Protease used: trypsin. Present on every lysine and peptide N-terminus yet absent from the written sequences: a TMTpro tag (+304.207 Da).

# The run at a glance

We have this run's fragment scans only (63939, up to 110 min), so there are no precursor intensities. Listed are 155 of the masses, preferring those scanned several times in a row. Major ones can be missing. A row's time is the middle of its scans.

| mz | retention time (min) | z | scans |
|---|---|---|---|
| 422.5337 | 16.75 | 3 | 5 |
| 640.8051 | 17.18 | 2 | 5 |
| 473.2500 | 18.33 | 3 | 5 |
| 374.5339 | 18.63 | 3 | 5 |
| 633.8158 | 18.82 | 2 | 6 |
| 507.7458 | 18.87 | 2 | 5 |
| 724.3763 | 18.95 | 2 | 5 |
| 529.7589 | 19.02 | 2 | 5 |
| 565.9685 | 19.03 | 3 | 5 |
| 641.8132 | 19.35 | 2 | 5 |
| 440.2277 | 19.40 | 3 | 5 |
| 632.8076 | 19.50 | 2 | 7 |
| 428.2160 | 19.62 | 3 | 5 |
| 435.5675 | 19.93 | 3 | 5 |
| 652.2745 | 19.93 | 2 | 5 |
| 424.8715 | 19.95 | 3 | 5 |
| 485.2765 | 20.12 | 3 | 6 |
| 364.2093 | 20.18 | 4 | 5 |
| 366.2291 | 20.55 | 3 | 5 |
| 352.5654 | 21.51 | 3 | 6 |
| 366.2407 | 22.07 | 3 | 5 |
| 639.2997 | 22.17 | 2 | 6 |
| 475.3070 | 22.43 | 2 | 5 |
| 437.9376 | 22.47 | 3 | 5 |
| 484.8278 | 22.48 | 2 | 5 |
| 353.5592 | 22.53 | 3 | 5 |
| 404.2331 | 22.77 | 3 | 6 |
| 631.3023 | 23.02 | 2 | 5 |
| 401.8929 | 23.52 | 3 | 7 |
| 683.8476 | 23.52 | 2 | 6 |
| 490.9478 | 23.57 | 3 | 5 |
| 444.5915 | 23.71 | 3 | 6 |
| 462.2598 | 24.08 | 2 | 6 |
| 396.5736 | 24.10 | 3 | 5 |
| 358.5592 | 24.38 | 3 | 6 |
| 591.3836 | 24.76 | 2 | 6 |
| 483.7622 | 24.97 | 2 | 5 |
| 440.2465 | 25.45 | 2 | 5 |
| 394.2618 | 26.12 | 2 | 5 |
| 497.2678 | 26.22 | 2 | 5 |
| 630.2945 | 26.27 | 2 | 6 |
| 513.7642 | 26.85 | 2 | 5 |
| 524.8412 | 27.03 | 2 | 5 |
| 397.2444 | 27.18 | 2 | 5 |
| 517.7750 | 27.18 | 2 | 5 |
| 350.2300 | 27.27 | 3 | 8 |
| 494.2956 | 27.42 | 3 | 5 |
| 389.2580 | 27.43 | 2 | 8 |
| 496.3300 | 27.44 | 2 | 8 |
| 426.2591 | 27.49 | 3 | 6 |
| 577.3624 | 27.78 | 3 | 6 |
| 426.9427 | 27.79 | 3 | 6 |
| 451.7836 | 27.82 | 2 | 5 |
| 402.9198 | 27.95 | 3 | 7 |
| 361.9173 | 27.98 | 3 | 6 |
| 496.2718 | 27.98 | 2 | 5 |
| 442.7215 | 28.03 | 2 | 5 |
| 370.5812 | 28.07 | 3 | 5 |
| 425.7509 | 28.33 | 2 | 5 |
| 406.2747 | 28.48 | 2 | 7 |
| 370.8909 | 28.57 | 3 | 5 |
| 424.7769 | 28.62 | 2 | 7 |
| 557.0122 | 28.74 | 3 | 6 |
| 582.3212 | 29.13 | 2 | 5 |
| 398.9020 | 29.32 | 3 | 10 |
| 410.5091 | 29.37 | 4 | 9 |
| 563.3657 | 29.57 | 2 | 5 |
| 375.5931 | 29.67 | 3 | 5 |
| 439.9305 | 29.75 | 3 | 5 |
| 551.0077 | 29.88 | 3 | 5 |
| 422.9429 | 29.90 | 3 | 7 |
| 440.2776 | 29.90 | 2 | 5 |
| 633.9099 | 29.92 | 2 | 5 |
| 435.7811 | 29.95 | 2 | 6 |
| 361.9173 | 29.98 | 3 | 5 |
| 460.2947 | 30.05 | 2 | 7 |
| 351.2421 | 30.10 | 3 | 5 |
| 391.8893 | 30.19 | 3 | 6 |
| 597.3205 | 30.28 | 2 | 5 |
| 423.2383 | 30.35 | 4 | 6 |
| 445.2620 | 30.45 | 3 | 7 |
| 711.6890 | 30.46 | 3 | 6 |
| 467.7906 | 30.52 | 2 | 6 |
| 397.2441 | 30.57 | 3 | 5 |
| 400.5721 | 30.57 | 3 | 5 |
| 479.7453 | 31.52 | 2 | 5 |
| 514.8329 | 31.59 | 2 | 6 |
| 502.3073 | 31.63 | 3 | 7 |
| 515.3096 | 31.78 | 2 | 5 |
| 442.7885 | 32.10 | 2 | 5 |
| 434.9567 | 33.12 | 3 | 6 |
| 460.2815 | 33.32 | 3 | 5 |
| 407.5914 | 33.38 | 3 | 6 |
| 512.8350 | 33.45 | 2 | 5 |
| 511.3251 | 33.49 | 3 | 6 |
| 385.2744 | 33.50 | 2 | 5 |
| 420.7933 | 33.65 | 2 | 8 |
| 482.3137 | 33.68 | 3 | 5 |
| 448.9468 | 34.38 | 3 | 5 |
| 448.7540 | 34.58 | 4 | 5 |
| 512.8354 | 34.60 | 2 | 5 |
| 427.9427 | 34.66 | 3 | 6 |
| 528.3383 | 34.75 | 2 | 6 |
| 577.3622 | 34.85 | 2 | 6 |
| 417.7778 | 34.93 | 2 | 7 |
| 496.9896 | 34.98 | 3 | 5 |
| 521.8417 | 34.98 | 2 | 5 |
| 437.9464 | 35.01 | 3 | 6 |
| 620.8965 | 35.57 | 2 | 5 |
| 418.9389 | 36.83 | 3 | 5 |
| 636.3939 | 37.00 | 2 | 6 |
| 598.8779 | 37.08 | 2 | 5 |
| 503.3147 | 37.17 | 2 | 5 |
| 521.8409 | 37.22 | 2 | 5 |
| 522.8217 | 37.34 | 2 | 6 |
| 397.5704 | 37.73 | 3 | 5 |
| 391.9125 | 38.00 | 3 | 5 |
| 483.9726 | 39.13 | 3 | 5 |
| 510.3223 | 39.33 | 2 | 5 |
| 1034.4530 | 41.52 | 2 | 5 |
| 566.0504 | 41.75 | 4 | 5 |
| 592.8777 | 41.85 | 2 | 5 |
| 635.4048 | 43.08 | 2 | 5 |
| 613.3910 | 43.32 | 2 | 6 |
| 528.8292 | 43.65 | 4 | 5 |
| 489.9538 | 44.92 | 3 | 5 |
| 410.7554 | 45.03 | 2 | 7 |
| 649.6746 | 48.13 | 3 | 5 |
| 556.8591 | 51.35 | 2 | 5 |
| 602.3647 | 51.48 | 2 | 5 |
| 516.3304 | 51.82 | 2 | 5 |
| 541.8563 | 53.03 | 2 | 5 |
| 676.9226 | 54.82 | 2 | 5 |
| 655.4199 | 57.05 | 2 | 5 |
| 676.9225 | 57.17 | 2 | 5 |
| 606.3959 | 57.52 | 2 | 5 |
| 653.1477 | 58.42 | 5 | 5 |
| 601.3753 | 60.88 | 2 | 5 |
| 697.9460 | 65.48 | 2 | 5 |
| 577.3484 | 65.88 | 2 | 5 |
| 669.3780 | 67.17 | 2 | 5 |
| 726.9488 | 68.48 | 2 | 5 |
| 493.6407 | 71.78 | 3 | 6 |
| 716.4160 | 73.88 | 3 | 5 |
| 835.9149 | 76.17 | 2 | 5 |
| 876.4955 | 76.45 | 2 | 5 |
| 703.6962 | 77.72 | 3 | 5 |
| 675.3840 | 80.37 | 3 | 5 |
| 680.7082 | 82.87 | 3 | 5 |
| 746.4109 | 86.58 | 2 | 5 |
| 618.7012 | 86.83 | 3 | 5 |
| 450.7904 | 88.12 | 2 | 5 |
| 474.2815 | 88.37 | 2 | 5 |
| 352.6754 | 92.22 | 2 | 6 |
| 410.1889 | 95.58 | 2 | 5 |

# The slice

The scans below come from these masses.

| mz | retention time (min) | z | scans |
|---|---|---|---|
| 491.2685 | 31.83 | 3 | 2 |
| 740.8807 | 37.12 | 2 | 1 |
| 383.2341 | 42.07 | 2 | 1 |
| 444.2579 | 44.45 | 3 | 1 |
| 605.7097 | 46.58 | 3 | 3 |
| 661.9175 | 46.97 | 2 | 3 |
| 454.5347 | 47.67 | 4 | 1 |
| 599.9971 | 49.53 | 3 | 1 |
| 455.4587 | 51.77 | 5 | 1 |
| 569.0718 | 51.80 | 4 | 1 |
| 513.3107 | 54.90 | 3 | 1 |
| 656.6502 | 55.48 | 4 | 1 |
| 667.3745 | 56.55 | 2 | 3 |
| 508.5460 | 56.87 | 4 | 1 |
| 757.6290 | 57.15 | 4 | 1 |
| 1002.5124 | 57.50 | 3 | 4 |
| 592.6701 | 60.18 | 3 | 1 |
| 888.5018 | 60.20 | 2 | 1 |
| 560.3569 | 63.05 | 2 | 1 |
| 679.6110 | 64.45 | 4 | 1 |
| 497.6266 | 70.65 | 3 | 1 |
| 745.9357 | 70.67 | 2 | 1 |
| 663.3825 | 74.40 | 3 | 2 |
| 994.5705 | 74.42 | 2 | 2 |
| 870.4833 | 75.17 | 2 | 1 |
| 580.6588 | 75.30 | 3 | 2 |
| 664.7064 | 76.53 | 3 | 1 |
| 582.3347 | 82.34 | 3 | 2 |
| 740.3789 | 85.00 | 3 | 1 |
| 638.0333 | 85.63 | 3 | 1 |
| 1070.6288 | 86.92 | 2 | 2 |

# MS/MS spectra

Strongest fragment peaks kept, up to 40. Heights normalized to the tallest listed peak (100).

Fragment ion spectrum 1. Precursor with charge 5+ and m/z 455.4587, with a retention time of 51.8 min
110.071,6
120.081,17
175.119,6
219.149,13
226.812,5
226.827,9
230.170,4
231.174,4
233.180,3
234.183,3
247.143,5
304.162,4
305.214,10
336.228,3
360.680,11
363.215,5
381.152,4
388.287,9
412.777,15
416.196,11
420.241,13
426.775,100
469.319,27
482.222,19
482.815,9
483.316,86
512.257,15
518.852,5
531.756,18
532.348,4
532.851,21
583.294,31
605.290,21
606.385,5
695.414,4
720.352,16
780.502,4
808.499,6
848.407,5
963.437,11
Ion assignments: 175.12: y1 +R, 304.16: y2 +E, 512.26: y4 +AH, 583.29: y5 +A, 720.35: y6 +H, 360.68: y6²⁺, 848.41: y7 +Q, 963.44: y8 +D, 482.22: y8²⁺, 531.76: y9²⁺ +V, 605.29: y10²⁺ +F, 420.24: b1 +D, 426.78: b2²⁺ +K, 483.32: b3²⁺ +L, 532.85: b4²⁺ +V, 606.39: b5²⁺ +F, 416.20: y7-NH3²⁺, 219.15: VF-CO internal, 247.14: VF internal, 381.15: DQH internal, 110.07: H immonium, 120.08: F immonium, 305.21: intact tag
Best candidate: DKLVFVDQHAAHER
Match confidence: moderate, 75%
Other possibilities: DKIVFVDQHAAHER (very low, 25%)
I/L variants: identical fragment masses.

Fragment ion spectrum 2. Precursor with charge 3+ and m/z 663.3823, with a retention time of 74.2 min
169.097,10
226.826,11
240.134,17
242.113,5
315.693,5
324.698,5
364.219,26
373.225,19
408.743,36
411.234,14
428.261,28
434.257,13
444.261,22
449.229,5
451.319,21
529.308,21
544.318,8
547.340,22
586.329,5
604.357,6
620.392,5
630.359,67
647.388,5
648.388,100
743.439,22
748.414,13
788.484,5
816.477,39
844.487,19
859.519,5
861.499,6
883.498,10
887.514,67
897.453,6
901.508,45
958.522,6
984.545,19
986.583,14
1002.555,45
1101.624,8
Ion assignments: 428.26: y4, 529.31: y5 +T, 630.36: y6 +T, 743.44: y7 +L, 844.49: y8 +T, 901.51: y9 +G, 1002.56: y10 +T, 1101.62: y11 +V, 434.26: b1 +E, 547.34: b2 +L, 648.39: b3 +T, 816.48: b5 +PA, 887.51: b6 +A, 986.58: b7 +V, 411.23: y4-NH3, 883.50: y9-H2O, 984.55: y10-H2O, 620.39: a3, 788.48: a5, 859.52: a6, 169.10: PA internal, 240.13: PAA internal
Best candidate: ELTPAAVTGTLTTPVGR
Match confidence: very high, 99%

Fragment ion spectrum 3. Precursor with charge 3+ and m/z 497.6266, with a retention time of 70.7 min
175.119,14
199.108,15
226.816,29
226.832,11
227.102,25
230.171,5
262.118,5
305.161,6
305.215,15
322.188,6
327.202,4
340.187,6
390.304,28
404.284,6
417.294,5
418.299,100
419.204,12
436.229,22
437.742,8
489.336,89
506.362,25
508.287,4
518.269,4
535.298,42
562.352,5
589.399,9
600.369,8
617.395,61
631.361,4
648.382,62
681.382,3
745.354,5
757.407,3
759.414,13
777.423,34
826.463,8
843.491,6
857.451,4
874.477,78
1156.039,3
Ion assignments: 175.12: y1 +R, 322.19: y2 +F, 436.23: y3 +N, 535.30: y4 +V, 648.38: y5 +L, 777.42: y6 +E, 874.48: y7 +P, 437.74: y7²⁺, 418.30: b1 +I, 489.34: b2 +A, 617.40: b3 +Q, 843.49: b5 +PE, 305.16: y2-NH3, 419.20: y3-NH3, 518.27: y4-NH3, 631.36: y5-NH3, 759.41: y6-H2O, 857.45: y7-NH3, 600.37: b3-NH3, 826.46: b5-NH3, 390.30: a1, 589.40: a3, 199.11: PE-CO internal, 227.10: PE internal, 262.12: NF internal, 327.20: LVN internal, 340.19: PEL internal, 305.22: intact tag
Best candidate: IAQPELVNFR
Match confidence: very high, 99%

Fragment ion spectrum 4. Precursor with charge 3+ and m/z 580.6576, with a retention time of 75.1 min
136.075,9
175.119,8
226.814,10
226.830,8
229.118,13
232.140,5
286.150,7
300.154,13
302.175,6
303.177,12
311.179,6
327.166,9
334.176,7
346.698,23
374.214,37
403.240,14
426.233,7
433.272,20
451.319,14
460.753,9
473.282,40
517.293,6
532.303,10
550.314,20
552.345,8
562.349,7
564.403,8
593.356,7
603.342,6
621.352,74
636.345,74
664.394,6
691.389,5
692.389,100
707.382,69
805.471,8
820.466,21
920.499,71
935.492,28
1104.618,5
Ion assignments: 175.12: y1 +R, 232.14: y2 +G, 303.18: y3 +A, 374.21: y4 +A, 473.28: y5 +V, 636.35: y6 +Y, 707.38: y7 +A, 820.47: y8 +L, 935.49: y9 +D, 550.31: b3 +TGS, 621.35: b4 +A, 692.39: b5 +A, 805.47: b6 +L, 920.50: b7 +D, 1104.62: b9 +LA, 286.15: y3-NH3, 532.30: b3-H2O, 603.34: b4-H2O, 593.36: a4, 664.39: a5, 229.12: LD internal, 300.15: ALD internal, 334.18: AYV internal, 136.08: Y immonium
Best candidate: TGSAALDLAYVAAGR
Match confidence: very high, 99%

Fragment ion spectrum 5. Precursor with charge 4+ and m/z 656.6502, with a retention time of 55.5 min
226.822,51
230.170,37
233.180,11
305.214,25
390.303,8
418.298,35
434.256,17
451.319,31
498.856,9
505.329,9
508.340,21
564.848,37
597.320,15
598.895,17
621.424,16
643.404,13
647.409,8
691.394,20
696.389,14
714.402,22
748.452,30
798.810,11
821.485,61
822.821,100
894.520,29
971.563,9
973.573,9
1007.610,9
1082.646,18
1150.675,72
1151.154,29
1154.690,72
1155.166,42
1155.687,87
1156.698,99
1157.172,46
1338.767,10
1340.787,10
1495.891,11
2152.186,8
Ion assignments: 451.32: y1 +K, 498.86: y3²⁺ +LK, 598.90: y5²⁺ +AE, 1495.89: y8 +PSD, 748.45: y8²⁺, 643.40: y9³⁺ +K, 434.26: b1 +E, 597.32: b2 +Y, 696.39: b3 +V, 564.85: b4²⁺ +K, 714.40: b7²⁺ +PSD, 647.41: y6-H2O²⁺, 305.21: intact tag
Best candidate: EYVKPSDAELKK
Match confidence: very high, 99%

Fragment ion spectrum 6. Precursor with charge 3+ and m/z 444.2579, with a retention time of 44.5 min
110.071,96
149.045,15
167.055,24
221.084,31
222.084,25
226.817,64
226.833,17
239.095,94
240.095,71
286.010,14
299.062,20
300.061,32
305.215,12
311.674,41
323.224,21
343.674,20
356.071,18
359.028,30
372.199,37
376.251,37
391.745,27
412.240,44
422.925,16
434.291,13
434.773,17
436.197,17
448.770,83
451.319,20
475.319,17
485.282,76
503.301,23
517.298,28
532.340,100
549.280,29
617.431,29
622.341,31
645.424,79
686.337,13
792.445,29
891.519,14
Ion assignments: 436.20: y3 +M(+15.99)NR, 549.28: y4 +I, 686.34: y5 +H, 343.67: y5²⁺, 376.25: b1 +A, 475.32: b2 +V, 532.34: b3 +G, 645.42: b4 +L, 391.75: b5²⁺ +H, 372.20: y3-CH4SO, 485.28: y4-CH4SO, 622.34: y5-CH4SO, 311.67: y5-CH4SO²⁺, 792.45: y7-CH4SO, 891.52: y8-CH4SO, 617.43: a4, 422.93: precursor-CH4SO³⁺, 110.07: H immonium, 305.22: intact tag
Best candidate: AVGLHIM(+15.99)NR
Match confidence: very high, 99%

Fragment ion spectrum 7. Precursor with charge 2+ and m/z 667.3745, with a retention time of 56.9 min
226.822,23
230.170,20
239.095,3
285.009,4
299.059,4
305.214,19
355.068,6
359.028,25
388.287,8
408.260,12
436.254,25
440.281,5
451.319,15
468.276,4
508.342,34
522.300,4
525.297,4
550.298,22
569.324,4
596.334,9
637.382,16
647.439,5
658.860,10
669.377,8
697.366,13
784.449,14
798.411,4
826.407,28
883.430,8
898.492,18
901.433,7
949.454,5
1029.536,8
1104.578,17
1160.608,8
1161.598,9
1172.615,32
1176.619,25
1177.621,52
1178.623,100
Ion assignments: no ion series assigned
Best candidate: none found

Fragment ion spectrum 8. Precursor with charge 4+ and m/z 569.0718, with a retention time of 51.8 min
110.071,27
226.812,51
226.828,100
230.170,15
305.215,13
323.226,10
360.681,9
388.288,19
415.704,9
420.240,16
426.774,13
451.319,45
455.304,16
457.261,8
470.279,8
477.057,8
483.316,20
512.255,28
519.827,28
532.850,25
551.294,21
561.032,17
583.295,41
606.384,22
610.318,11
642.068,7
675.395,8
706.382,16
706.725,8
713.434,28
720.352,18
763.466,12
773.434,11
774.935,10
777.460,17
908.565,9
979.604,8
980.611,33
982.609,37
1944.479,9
Ion assignments: 512.26: y4, 583.30: y5 +A, 720.35: y6 +H, 360.68: y6²⁺, 420.24: b1 +D, 426.77: b2²⁺ +K, 483.32: b3²⁺ +L, 532.85: b4²⁺ +V, 606.38: b5²⁺ +F, 713.43: b7²⁺ +VD, 777.46: b8²⁺ +Q, 415.70: y7-H2O²⁺, 110.07: H immonium, 305.22: intact tag
Best candidate: DKLVFVDQHAAHER
Match confidence: moderate, 75%
Other possibilities: DKIVFVDQHAAHER (very low, 25%)
I/L variants: identical fragment masses.

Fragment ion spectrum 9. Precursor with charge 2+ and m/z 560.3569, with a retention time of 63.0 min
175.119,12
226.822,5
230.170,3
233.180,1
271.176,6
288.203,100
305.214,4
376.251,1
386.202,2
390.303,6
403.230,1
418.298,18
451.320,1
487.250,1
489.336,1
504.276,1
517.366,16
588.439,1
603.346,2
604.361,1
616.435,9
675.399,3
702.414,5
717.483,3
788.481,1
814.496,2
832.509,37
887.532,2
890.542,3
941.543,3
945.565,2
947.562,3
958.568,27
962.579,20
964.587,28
Ion assignments: 175.12: y1 +R, 288.20: y2 +L, 403.23: y3 +D, 504.28: y4 +T, 603.35: y5 +V, 702.41: y6 +V, 418.30: b1 +I, 517.37: b2 +V, 616.44: b3 +V, 717.48: b4 +T, 832.51: b5 +D, 271.18: y2-NH3, 386.20: y3-NH3, 487.25: y4-NH3, 814.50: b5-H2O, 390.30: a1, 588.44: a3, 305.21: intact tag
Best candidate: IVVTDLR
Match confidence: very high, 99%

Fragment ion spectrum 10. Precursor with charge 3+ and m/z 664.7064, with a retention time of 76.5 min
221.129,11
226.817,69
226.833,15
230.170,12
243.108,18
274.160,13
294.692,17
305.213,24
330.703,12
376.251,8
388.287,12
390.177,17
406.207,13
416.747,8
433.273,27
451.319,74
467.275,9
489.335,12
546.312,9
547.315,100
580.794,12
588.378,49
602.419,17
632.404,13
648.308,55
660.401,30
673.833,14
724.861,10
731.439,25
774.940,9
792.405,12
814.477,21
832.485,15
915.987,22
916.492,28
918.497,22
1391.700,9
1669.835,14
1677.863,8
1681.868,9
Ion assignments: 451.32: y1 +K, 547.32: b2 +NQ, 660.40: b3 +I, 731.44: b4 +A, 832.49: b5 +T, 814.48: b5-H2O, 632.40: a3, 305.21: intact tag
Best candidate: NQIATVFQDYGK
Match confidence: high, 90%

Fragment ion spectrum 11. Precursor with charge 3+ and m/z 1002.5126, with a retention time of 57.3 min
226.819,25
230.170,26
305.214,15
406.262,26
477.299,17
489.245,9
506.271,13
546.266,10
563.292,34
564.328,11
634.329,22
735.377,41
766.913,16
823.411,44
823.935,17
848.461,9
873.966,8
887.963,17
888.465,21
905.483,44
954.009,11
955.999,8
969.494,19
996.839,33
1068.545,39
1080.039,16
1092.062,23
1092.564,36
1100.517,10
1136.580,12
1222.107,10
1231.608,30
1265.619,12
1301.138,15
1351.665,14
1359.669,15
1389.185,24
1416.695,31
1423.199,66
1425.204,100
Ion assignments: 506.27: y4, 563.29: y5 +G, 634.33: y6 +A, 735.38: y7 +T, 848.46: y8 +I, 905.48: y9 +G, 1068.55: y10 +Y, 1231.61: y11 +Y, 1359.67: y12 +Q, 1092.06: y16²⁺, 406.26: b1 +T, 477.30: b2 +A, 564.33: b3 +S, 823.41: b6 +SGD, 1100.52: b8 +YN, 766.91: b9²⁺ +K, 823.94: b10²⁺ +N, 887.96: b11²⁺ +Q, 969.49: b12²⁺ +Y, 489.25: y4-NH3, 546.27: y5-NH3, 996.84: precursor-NH3³⁺, 305.21: intact tag, 888.47: b11²⁺ isotope, 1092.56: y16²⁺ isotope
Best candidate: TASSGDYNKNQYYGITAGPAYR
Match confidence: very high, 99%

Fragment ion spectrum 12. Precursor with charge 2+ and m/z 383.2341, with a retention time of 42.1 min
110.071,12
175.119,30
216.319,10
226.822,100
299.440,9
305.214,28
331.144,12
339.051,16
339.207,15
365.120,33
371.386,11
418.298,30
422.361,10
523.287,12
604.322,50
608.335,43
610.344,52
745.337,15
Ion assignments: no ion series assigned
Best candidate: unidentified

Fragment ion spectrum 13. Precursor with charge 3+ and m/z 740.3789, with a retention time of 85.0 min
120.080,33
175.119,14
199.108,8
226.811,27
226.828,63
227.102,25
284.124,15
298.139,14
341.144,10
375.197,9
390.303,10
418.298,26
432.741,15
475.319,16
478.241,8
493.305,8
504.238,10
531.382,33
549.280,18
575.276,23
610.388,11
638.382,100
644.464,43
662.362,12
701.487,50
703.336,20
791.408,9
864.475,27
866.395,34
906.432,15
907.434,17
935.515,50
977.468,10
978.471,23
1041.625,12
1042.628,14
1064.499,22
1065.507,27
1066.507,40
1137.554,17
Ion assignments: 175.12: y1 +R, 375.20: y3 +AE, 504.24: y4 +E, 575.28: y5 +A, 703.34: y6 +Q, 866.40: y7 +Y, 1066.51: y9 +SL, 1137.55: y10 +A, 418.30: b1 +I, 475.32: b2 +G, 638.38: b3 +Y, 864.48: b5 +PE, 935.52: b6 +A, 390.30: a1, 610.39: a3, 199.11: PE-CO internal, 227.10: PE internal, 298.14: PEA internal, 120.08: F immonium
Best candidate: IGYPEAFASLYQAEAER
Match confidence: very high, 99%
Probable co-eluting peptide: LLIGPEGGLSADEIAMTAR/3 at m/z 740.07, with 478.24: y4, 531.38: b2, 549.28: y5, 644.46: b3, 662.36: y6, 701.49: b4, 791.41: y7, 906.43: y8, 977.47: y9, 1041.63: b8, 1064.50: y10

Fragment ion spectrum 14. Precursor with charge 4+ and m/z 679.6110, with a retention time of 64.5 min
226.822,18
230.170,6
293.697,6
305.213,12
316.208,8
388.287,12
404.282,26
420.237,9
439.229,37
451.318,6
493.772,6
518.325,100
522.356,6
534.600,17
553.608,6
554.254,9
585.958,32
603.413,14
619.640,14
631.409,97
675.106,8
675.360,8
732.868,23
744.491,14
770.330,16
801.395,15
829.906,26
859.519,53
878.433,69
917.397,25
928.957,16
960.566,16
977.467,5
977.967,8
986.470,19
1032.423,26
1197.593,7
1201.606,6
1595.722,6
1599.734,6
Ion assignments: 439.23: y3 +TYR, 554.25: y4 +D, 770.33: y6 +SE, 917.40: y7 +F, 1032.42: y8 +D, 732.87: y9²⁺ +K, 801.40: y10²⁺ +H, 534.60: y10³⁺, 829.91: y11²⁺ +G, 553.61: y11³⁺, 878.43: y12²⁺ +P, 585.96: y12³⁺, 928.96: y13²⁺ +T, 619.64: y13³⁺, 986.47: y14²⁺ +D, 404.28: b1 +V, 518.33: b2 +N, 631.41: b3 +L, 744.49: b4 +L, 859.52: b5 +D, 960.57: b6 +T, 977.47: y14-H2O²⁺, 603.41: a3, 675.11: precursor-H2O⁴⁺, 675.36: precursor-NH3⁴⁺, 305.21: intact tag, 977.97: y14-H2O²⁺ isotope
Best candidate: VNLLDTPGHKDFSEDTYR
Match confidence: very high, 99%

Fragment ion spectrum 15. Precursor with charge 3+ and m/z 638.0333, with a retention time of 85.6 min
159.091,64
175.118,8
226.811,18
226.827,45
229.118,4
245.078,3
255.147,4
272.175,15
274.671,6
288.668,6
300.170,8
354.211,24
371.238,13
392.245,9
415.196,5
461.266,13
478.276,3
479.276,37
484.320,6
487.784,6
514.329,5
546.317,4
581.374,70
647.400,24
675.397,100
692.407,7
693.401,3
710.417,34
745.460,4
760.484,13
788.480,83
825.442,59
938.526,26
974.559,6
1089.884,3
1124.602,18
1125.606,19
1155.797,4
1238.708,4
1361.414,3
Ion assignments: 175.12: y1 +R, 371.24: y3 +PV, 484.32: y4 +L, 581.37: y5 +P, 710.42: y6 +E, 825.44: y7 +D, 938.53: y8 +I, 1124.60: y9 +W, 392.25: b1 +S, 479.28: b2 +S, 675.40: b4 +PV, 788.48: b5 +I, 974.56: b6 +W, 354.21: y3-NH3, 692.41: y6-H2O, 461.27: b2-H2O, 647.40: a4, 760.48: a5, 229.12: ID internal, 245.08: DE internal, 272.18: IW-CO internal, 300.17: IW internal, 415.20: WID internal, 159.09: W immonium, 1125.61: y9 isotope
Best candidate: SSPVIWIDEPLPVR
Match confidence: very high, 99%

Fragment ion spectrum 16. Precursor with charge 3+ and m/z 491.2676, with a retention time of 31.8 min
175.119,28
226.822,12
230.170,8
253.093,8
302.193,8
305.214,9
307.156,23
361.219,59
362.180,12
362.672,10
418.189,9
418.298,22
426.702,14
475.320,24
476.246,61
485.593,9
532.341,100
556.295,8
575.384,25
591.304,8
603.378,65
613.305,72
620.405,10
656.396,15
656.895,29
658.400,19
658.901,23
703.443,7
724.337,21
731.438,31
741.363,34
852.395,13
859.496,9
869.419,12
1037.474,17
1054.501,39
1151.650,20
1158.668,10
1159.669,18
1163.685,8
Ion assignments: 175.12: y1 +R, 361.22: y3 +SV, 476.25: y4 +D, 613.31: y5 +H, 307.16: y5²⁺, 741.36: y6 +Q, 869.42: y7 +Q, 1054.50: y10 +GGA, 418.30: b1 +L, 475.32: b2 +G, 532.34: b3 +G, 603.38: b4 +A, 731.44: b5 +Q, 859.50: b6 +Q, 556.30: b8²⁺ +HD, 724.34: y6-NH3, 362.18: y6-H2O²⁺, 362.67: y6-NH3²⁺, 852.40: y7-NH3, 426.70: y7-NH3²⁺, 1037.47: y10-NH3, 575.38: a4, 703.44: a5, 485.59: precursor-NH3³⁺, 253.09: HD internal, 305.21: intact tag
Best candidate: LGGAQQHDSVR
Match confidence: very high, 99%

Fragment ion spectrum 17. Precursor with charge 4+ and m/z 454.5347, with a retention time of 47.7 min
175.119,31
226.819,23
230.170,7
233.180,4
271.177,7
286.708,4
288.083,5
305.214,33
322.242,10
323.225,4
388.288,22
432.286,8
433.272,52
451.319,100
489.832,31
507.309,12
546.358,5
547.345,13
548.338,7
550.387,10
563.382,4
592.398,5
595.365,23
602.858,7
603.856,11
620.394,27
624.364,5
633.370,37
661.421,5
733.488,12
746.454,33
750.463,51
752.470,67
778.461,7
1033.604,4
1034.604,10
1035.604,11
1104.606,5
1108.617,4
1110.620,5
Ion assignments: 451.32: y1 +K, 550.39: y2 +V, 433.27: b1 +Q, 546.36: b2 +L, 489.83: b3²⁺ +K, 547.35: b4²⁺ +D, 633.37: b6²⁺ +GD, 624.36: b6-H2O²⁺, 288.08: DGD internal, 661.42: LKD internal, 305.21: intact tag
Best candidate: QLKDGDVK
Match confidence: very high, 99%

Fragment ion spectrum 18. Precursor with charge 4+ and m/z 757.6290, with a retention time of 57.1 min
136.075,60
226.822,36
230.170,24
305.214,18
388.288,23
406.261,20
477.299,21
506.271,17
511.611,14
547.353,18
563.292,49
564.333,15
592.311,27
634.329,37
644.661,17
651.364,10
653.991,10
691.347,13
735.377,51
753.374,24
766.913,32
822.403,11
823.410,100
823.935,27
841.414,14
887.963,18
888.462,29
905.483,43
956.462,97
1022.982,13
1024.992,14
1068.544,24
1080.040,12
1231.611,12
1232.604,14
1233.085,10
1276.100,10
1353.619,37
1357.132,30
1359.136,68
Ion assignments: no ion series assigned
Best candidate: unidentified

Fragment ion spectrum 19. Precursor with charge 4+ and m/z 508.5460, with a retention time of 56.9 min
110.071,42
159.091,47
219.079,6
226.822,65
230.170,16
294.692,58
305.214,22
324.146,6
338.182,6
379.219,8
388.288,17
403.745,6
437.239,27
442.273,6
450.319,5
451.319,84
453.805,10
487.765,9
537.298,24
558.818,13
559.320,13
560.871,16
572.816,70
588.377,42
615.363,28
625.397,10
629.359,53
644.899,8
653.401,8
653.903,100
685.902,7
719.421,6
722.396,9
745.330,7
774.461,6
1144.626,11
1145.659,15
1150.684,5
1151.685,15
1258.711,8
Ion assignments: 451.32: y1 +K, 588.38: y2 +H, 294.69: y2²⁺, 774.46: y3 +W, 437.24: b5²⁺, 487.77: b6²⁺ +T, 537.30: b7²⁺ +V, 1144.63: b8 +A, 572.82: b8²⁺, 629.36: b9²⁺ +L, 722.40: b10²⁺ +W, 379.22: y3-NH3²⁺, 324.15: WH internal, 110.07: H immonium, 159.09: W immonium, 305.21: intact tag
Best candidate: AQ(+0.98)RPDTVALWHK
Match confidence: high, 95%

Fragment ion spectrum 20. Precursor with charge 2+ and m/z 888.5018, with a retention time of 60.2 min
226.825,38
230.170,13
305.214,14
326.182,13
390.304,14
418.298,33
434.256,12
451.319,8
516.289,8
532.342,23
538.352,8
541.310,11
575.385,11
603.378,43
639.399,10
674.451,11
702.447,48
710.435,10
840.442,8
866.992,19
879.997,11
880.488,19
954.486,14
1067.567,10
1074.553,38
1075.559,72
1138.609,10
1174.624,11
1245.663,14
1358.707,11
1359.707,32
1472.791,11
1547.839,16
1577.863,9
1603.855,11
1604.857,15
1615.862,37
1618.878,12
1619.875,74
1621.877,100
Ion assignments: 541.31: y5, 1074.55: y10, 1358.71: y13 +NAV, 418.30: b1 +L, 532.34: b2 +N, 603.38: b3 +A, 702.45: b4 +V, 326.18: y3-NH3, 390.30: a1, 575.39: a3, 674.45: a4, 880.00: precursor-NH3²⁺, 305.21: intact tag
Best candidate: LNAVPTTAYPTPAR
Match confidence: high, 90%

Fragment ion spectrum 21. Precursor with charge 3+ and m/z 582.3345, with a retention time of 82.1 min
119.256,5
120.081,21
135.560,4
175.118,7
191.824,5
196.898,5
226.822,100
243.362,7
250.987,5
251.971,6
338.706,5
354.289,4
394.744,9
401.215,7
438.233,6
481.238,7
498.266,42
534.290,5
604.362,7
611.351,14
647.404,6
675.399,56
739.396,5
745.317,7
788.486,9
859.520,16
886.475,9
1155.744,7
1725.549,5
Ion assignments: 175.12: y1 +R, 401.22: y3 +PE, 498.27: y4 +P, 611.35: y5 +L, 886.48: y7 +FQ, 604.36: b3 +ELG, 675.40: b4 +A, 788.49: b5 +I, 859.52: b6 +A, 481.24: y4-NH3, 647.40: a4, 120.08: F immonium
Best candidate: ELGAIAFQLPPER
Match confidence: very high, 99%

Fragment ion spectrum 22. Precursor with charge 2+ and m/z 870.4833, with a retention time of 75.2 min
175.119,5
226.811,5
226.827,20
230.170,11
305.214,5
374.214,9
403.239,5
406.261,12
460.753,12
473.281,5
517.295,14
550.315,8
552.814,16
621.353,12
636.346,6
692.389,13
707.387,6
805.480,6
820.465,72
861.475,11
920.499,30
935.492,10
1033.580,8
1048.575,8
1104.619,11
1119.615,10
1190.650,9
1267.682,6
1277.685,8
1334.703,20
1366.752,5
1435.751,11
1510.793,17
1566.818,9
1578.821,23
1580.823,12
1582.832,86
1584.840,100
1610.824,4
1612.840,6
Same neutral mass as scan 4, at another charge and at about the same time. Recurring here: scan 4's b9, y1, y4, y5, y6, y7, y8 and y9.
Ion assignments: 175.12: y1 +R, 374.21: y4 +AAG, 473.28: y5 +V, 636.35: y6 +Y, 707.39: y7 +A, 820.47: y8 +L, 935.49: y9 +D, 1048.58: y10 +L, 1119.62: y11 +A, 1190.65: y12 +A, 1277.69: y13 +S, 1334.70: y14 +G, 406.26: b1 +T, 550.32: b3 +GS, 621.35: b4 +A, 692.39: b5 +A, 920.50: b7 +LD, 1033.58: b8 +L, 1104.62: b9 +A, 1267.68: b10 +Y, 1366.75: b11 +V, 861.48: precursor-H2O²⁺, 305.21: intact tag
Best candidate: TGSAALDLAYVAAGR
Match confidence: very high, 99%

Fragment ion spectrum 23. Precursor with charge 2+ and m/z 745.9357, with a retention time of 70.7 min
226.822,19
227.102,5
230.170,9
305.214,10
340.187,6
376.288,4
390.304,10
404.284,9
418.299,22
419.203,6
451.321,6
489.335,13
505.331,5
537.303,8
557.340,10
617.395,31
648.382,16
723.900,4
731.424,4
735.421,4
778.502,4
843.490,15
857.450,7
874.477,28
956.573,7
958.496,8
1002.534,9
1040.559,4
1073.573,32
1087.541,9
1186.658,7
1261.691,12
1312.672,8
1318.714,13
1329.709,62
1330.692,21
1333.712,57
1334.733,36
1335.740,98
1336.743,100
The same neutral mass as scan 3, at another charge and at about the same time. Recurring here: that scan's b1, b2, b3, b5, y5 and y7.
Ion assignments: 648.38: y5, 874.48: y7 +PE, 1002.53: y8 +Q, 1073.57: y9 +A, 418.30: b1 +I, 489.34: b2 +A, 617.40: b3 +Q, 843.49: b5 +PE, 956.57: b6 +L, 419.20: y3-NH3, 857.45: y7-NH3, 390.30: a1, 340.19: PEL internal, 305.21: intact tag
Best candidate: IAQPELVNFR
Match confidence: very high, 99%

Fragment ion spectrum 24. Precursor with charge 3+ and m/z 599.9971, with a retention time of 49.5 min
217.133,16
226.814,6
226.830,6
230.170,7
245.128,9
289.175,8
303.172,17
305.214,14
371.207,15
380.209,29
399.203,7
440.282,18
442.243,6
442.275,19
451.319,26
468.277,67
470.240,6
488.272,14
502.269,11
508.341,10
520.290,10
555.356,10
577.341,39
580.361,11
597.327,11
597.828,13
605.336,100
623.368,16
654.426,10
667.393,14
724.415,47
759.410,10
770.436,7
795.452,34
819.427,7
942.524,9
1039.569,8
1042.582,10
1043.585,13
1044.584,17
Ion assignments: 451.32: y1 +K, 580.36: y2 +E, 667.39: y3 +S, 724.42: y4 +G, 795.45: y5 +A, 942.52: y6 +F, 1039.57: y7 +P, 520.29: y7²⁺, 597.33: y9²⁺ +PG, 468.28: b1 +Y, 605.34: b2 +H, 303.17: b2²⁺, 759.41: b4 +PG, 380.21: b4²⁺, 502.27: b6²⁺ +PF, 371.21: b4-H2O²⁺, 440.28: a1, 577.34: a2, 217.13: PF-CO internal, 245.13: PF internal, 399.20: PGPF internal, 470.24: PGPFA internal, 305.21: intact tag, 597.83: y9²⁺ isotope
Best candidate: YHPGPFAGSEK
Match confidence: very high, 99%

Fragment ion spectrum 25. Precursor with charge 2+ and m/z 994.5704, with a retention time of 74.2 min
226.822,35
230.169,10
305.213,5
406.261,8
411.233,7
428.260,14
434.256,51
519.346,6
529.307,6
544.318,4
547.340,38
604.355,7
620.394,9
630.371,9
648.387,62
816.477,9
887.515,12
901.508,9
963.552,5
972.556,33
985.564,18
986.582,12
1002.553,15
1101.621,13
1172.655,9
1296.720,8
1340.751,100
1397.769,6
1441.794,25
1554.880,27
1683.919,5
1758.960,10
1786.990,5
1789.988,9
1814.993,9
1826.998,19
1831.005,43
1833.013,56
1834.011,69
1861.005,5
Same neutral mass as scan 2, in a different charge state and at about the same time. Recurring here: that scan's b5, b6, b7, y4, y5, y9, y10 and y11.
Ion assignments: 428.26: y4, 529.31: y5 +T, 901.51: y9, 1002.55: y10 +T, 1101.62: y11 +V, 1172.66: y12 +A, 1340.75: y14 +PA, 1441.79: y15 +T, 1554.88: y16 +L, 434.26: b1 +E, 547.34: b2 +L, 648.39: b3 +T, 816.48: b5 +PA, 887.52: b6 +A, 986.58: b7 +V, 411.23: y4-NH3, 630.37: b3-H2O, 406.26: a1, 519.35: a2, 620.39: a3, 985.56: precursor-H2O²⁺, 305.21: intact tag
Best candidate: ELTPAAVTGTLTTPVGR
Match confidence: very high, 99%

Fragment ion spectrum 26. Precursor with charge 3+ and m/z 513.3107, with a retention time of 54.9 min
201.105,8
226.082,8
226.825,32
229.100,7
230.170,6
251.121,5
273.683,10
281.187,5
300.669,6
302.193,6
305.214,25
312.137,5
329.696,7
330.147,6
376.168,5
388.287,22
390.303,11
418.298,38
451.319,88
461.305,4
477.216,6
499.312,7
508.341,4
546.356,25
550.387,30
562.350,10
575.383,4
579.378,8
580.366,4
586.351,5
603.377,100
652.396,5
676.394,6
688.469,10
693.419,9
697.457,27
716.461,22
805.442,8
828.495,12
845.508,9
Ion assignments: 451.32: y1 +K, 579.38: y2 +Q, 693.42: y3 +N, 418.30: b1 +I, 546.36: b2 +Q, 603.38: b3 +G, 716.46: b4 +L, 845.51: b5 +E, 562.35: y2-NH3, 676.39: y3-NH3, 805.44: y4-NH3, 586.35: b3-NH3, 390.30: a1, 575.38: a3, 688.47: a4, 305.21: intact tag
Best candidate: IQGLENQK
Match confidence: very high, 99%

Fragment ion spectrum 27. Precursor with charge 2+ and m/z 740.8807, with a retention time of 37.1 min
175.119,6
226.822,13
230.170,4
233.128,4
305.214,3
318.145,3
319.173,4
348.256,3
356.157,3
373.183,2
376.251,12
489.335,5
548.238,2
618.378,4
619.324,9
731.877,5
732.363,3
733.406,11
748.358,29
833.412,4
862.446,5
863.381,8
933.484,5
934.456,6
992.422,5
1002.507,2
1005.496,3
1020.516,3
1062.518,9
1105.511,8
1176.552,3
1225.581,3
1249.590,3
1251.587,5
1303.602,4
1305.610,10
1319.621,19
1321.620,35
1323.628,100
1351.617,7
Ion assignments: 175.12: y1 +R, 748.36: y7, 863.38: y8 +D, 992.42: y9 +E, 1105.51: y10 +I, 376.25: b1 +A, 489.34: b2 +I, 618.38: b3 +E, 733.41: b4 +D, 862.45: b5 +E, 933.48: b6 +A, 1020.52: b7 +S, 373.18: y3-NH3, 1002.51: b7-H2O, 348.26: a1, 731.88: precursor-H2O²⁺, 732.36: precursor-NH3²⁺, 305.21: intact tag
Best candidate: AIEDEASASQR
Match confidence: very high, 99%

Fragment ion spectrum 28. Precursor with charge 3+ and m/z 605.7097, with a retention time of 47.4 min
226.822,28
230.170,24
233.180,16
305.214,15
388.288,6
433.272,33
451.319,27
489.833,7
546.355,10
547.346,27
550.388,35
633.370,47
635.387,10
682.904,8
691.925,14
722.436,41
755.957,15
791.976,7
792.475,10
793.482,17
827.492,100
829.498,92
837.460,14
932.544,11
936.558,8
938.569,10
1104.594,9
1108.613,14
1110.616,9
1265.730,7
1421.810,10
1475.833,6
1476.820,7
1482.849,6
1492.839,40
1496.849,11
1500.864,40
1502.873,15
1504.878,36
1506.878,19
Same neutral mass as scan 17, in a different charge state and at about the same time. Shared peaks include that scan's b1, b2, b3²⁺, b4²⁺, b6²⁺, y1 and y2.
Ion assignments: 451.32: y1 +K, 550.39: y2 +V, 722.44: y4 +GD, 837.46: y5 +D, 635.39: y6²⁺ +K, 691.93: y7²⁺ +L, 433.27: b1 +Q, 546.36: b2 +L, 489.83: b3²⁺ +K, 547.35: b4²⁺ +D, 1265.73: b6 +GD, 633.37: b6²⁺, 682.90: b7²⁺ +V, 305.21: intact tag
Best candidate: QLKDGDVK
Match confidence: very high, 99%

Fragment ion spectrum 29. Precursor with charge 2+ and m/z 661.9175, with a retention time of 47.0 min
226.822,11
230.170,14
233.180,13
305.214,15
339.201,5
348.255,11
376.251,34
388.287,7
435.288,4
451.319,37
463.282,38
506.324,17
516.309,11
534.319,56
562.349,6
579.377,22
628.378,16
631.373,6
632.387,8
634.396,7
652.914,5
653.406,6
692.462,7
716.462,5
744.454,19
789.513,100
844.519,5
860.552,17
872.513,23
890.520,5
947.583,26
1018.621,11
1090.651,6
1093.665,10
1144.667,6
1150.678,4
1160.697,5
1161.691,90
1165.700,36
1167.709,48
Ion assignments: 451.32: y1 +K, 579.38: y2 +Q, 692.46: y3 +L, 789.51: y4 +P, 860.55: y5 +A, 947.58: y6 +S, 376.25: b1 +A, 463.28: b2 +S, 534.32: b3 +A, 631.37: b4 +P, 744.45: b5 +L, 872.51: b6 +Q, 562.35: y2-NH3, 516.31: b3-H2O, 348.26: a1, 435.29: a2, 506.32: a3, 716.46: a5, 844.52: a6, 652.91: precursor-H2O²⁺, 653.41: precursor-NH3²⁺, 339.20: PLQ internal, 305.21: intact tag
Best candidate: ASAPLQK
Match confidence: very high, 99%

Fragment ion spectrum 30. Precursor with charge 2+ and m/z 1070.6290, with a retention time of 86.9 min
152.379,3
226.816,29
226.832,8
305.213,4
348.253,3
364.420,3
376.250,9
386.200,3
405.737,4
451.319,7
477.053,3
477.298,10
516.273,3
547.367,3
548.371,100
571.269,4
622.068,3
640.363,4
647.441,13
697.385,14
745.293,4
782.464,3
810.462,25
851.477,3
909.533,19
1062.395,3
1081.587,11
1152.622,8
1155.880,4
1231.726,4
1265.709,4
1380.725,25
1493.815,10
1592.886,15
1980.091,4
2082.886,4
Ion assignments: 451.32: y1 +K, 548.37: y2 +P, 647.44: y3 +V, 1231.73: y9, 376.25: b1 +A, 477.30: b2 +T, 640.36: b3 +Y, 697.39: b4 +G, 810.46: b5 +I, 909.53: b6 +V, 1081.59: b8 +GD, 1152.62: b9 +A, 1265.71: b10 +L, 1380.73: b11 +D, 1493.82: b12 +I, 1592.89: b13 +V, 348.25: a1, 305.21: intact tag
Best candidate: ATYGIVGDALDIVPK
Match confidence: very high, 99%

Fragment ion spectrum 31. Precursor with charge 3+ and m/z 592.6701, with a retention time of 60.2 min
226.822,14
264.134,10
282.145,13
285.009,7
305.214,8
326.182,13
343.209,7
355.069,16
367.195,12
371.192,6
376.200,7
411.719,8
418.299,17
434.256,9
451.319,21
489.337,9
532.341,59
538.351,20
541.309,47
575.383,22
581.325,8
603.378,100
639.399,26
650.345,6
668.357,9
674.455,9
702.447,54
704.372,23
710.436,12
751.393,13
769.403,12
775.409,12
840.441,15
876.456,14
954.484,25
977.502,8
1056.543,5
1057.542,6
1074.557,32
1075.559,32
The same neutral mass as scan 20, at another charge and at about the same time. Shared peaks include scan 20's b1, b2, b3, b4, y5 and y10.
Ion assignments: 343.21: y3 +PAR, 541.31: y5 +PT, 704.37: y6 +Y, 775.41: y7 +A, 876.46: y8 +T, 977.50: y9 +T, 1074.56: y10 +P, 418.30: b1 +L, 532.34: b2 +N, 603.38: b3 +A, 702.45: b4 +V, 326.18: y3-NH3, 1056.54: y10-H2O, 575.38: a3, 674.46: a4, 367.20: PTPA internal, 371.19: PTTA internal, 305.21: intact tag, 1057.54: y10-H2O isotope, 1075.56: y10 isotope
Best candidate: LNAVPTTAYPTPAR
Match confidence: very high, 99%

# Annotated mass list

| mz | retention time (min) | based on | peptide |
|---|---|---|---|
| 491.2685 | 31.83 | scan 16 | LGGAQQHDSVR |
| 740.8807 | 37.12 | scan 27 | AIEDEASASQR |
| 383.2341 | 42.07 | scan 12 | unknown |
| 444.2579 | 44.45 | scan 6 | AVGLHIM(+15.99)NR |
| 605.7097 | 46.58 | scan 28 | QLKDGDVK |
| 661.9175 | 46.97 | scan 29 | ASAPLQK |
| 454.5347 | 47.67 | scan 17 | QLKDGDVK |
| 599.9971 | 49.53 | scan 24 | YHPGPFAGSEK |
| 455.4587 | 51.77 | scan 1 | DKLVFVDQHAAHER (I or L uncertain) |
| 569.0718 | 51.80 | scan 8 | DKLVFVDQHAAHER (I or L uncertain) |
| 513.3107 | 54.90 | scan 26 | IQGLENQK |
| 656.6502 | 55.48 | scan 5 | EYVKPSDAELKK |
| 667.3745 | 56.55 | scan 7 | unknown |
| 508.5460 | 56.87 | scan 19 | AQ(+0.98)RPDTVALWHK |
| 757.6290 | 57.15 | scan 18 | unknown |
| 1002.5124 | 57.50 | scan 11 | TASSGDYNKNQYYGITAGPAYR |
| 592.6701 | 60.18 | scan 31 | LNAVPTTAYPTPAR |
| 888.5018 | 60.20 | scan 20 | LNAVPTTAYPTPAR |
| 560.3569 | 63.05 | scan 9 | IVVTDLR |
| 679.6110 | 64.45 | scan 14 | VNLLDTPGHKDFSEDTYR |
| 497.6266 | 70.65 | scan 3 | IAQPELVNFR |
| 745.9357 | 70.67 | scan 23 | IAQPELVNFR |
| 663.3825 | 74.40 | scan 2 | ELTPAAVTGTLTTPVGR |
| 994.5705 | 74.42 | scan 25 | ELTPAAVTGTLTTPVGR |
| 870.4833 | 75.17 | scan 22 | TGSAALDLAYVAAGR |
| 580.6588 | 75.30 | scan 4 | TGSAALDLAYVAAGR |
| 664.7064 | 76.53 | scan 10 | NQIATVFQDYGK |
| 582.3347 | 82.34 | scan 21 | ELGAIAFQLPPER |
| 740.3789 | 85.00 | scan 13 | IGYPEAFASLYQAEAER |
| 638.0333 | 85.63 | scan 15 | SSPVIWIDEPLPVR |
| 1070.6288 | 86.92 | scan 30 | ATYGIVGDALDIVPK |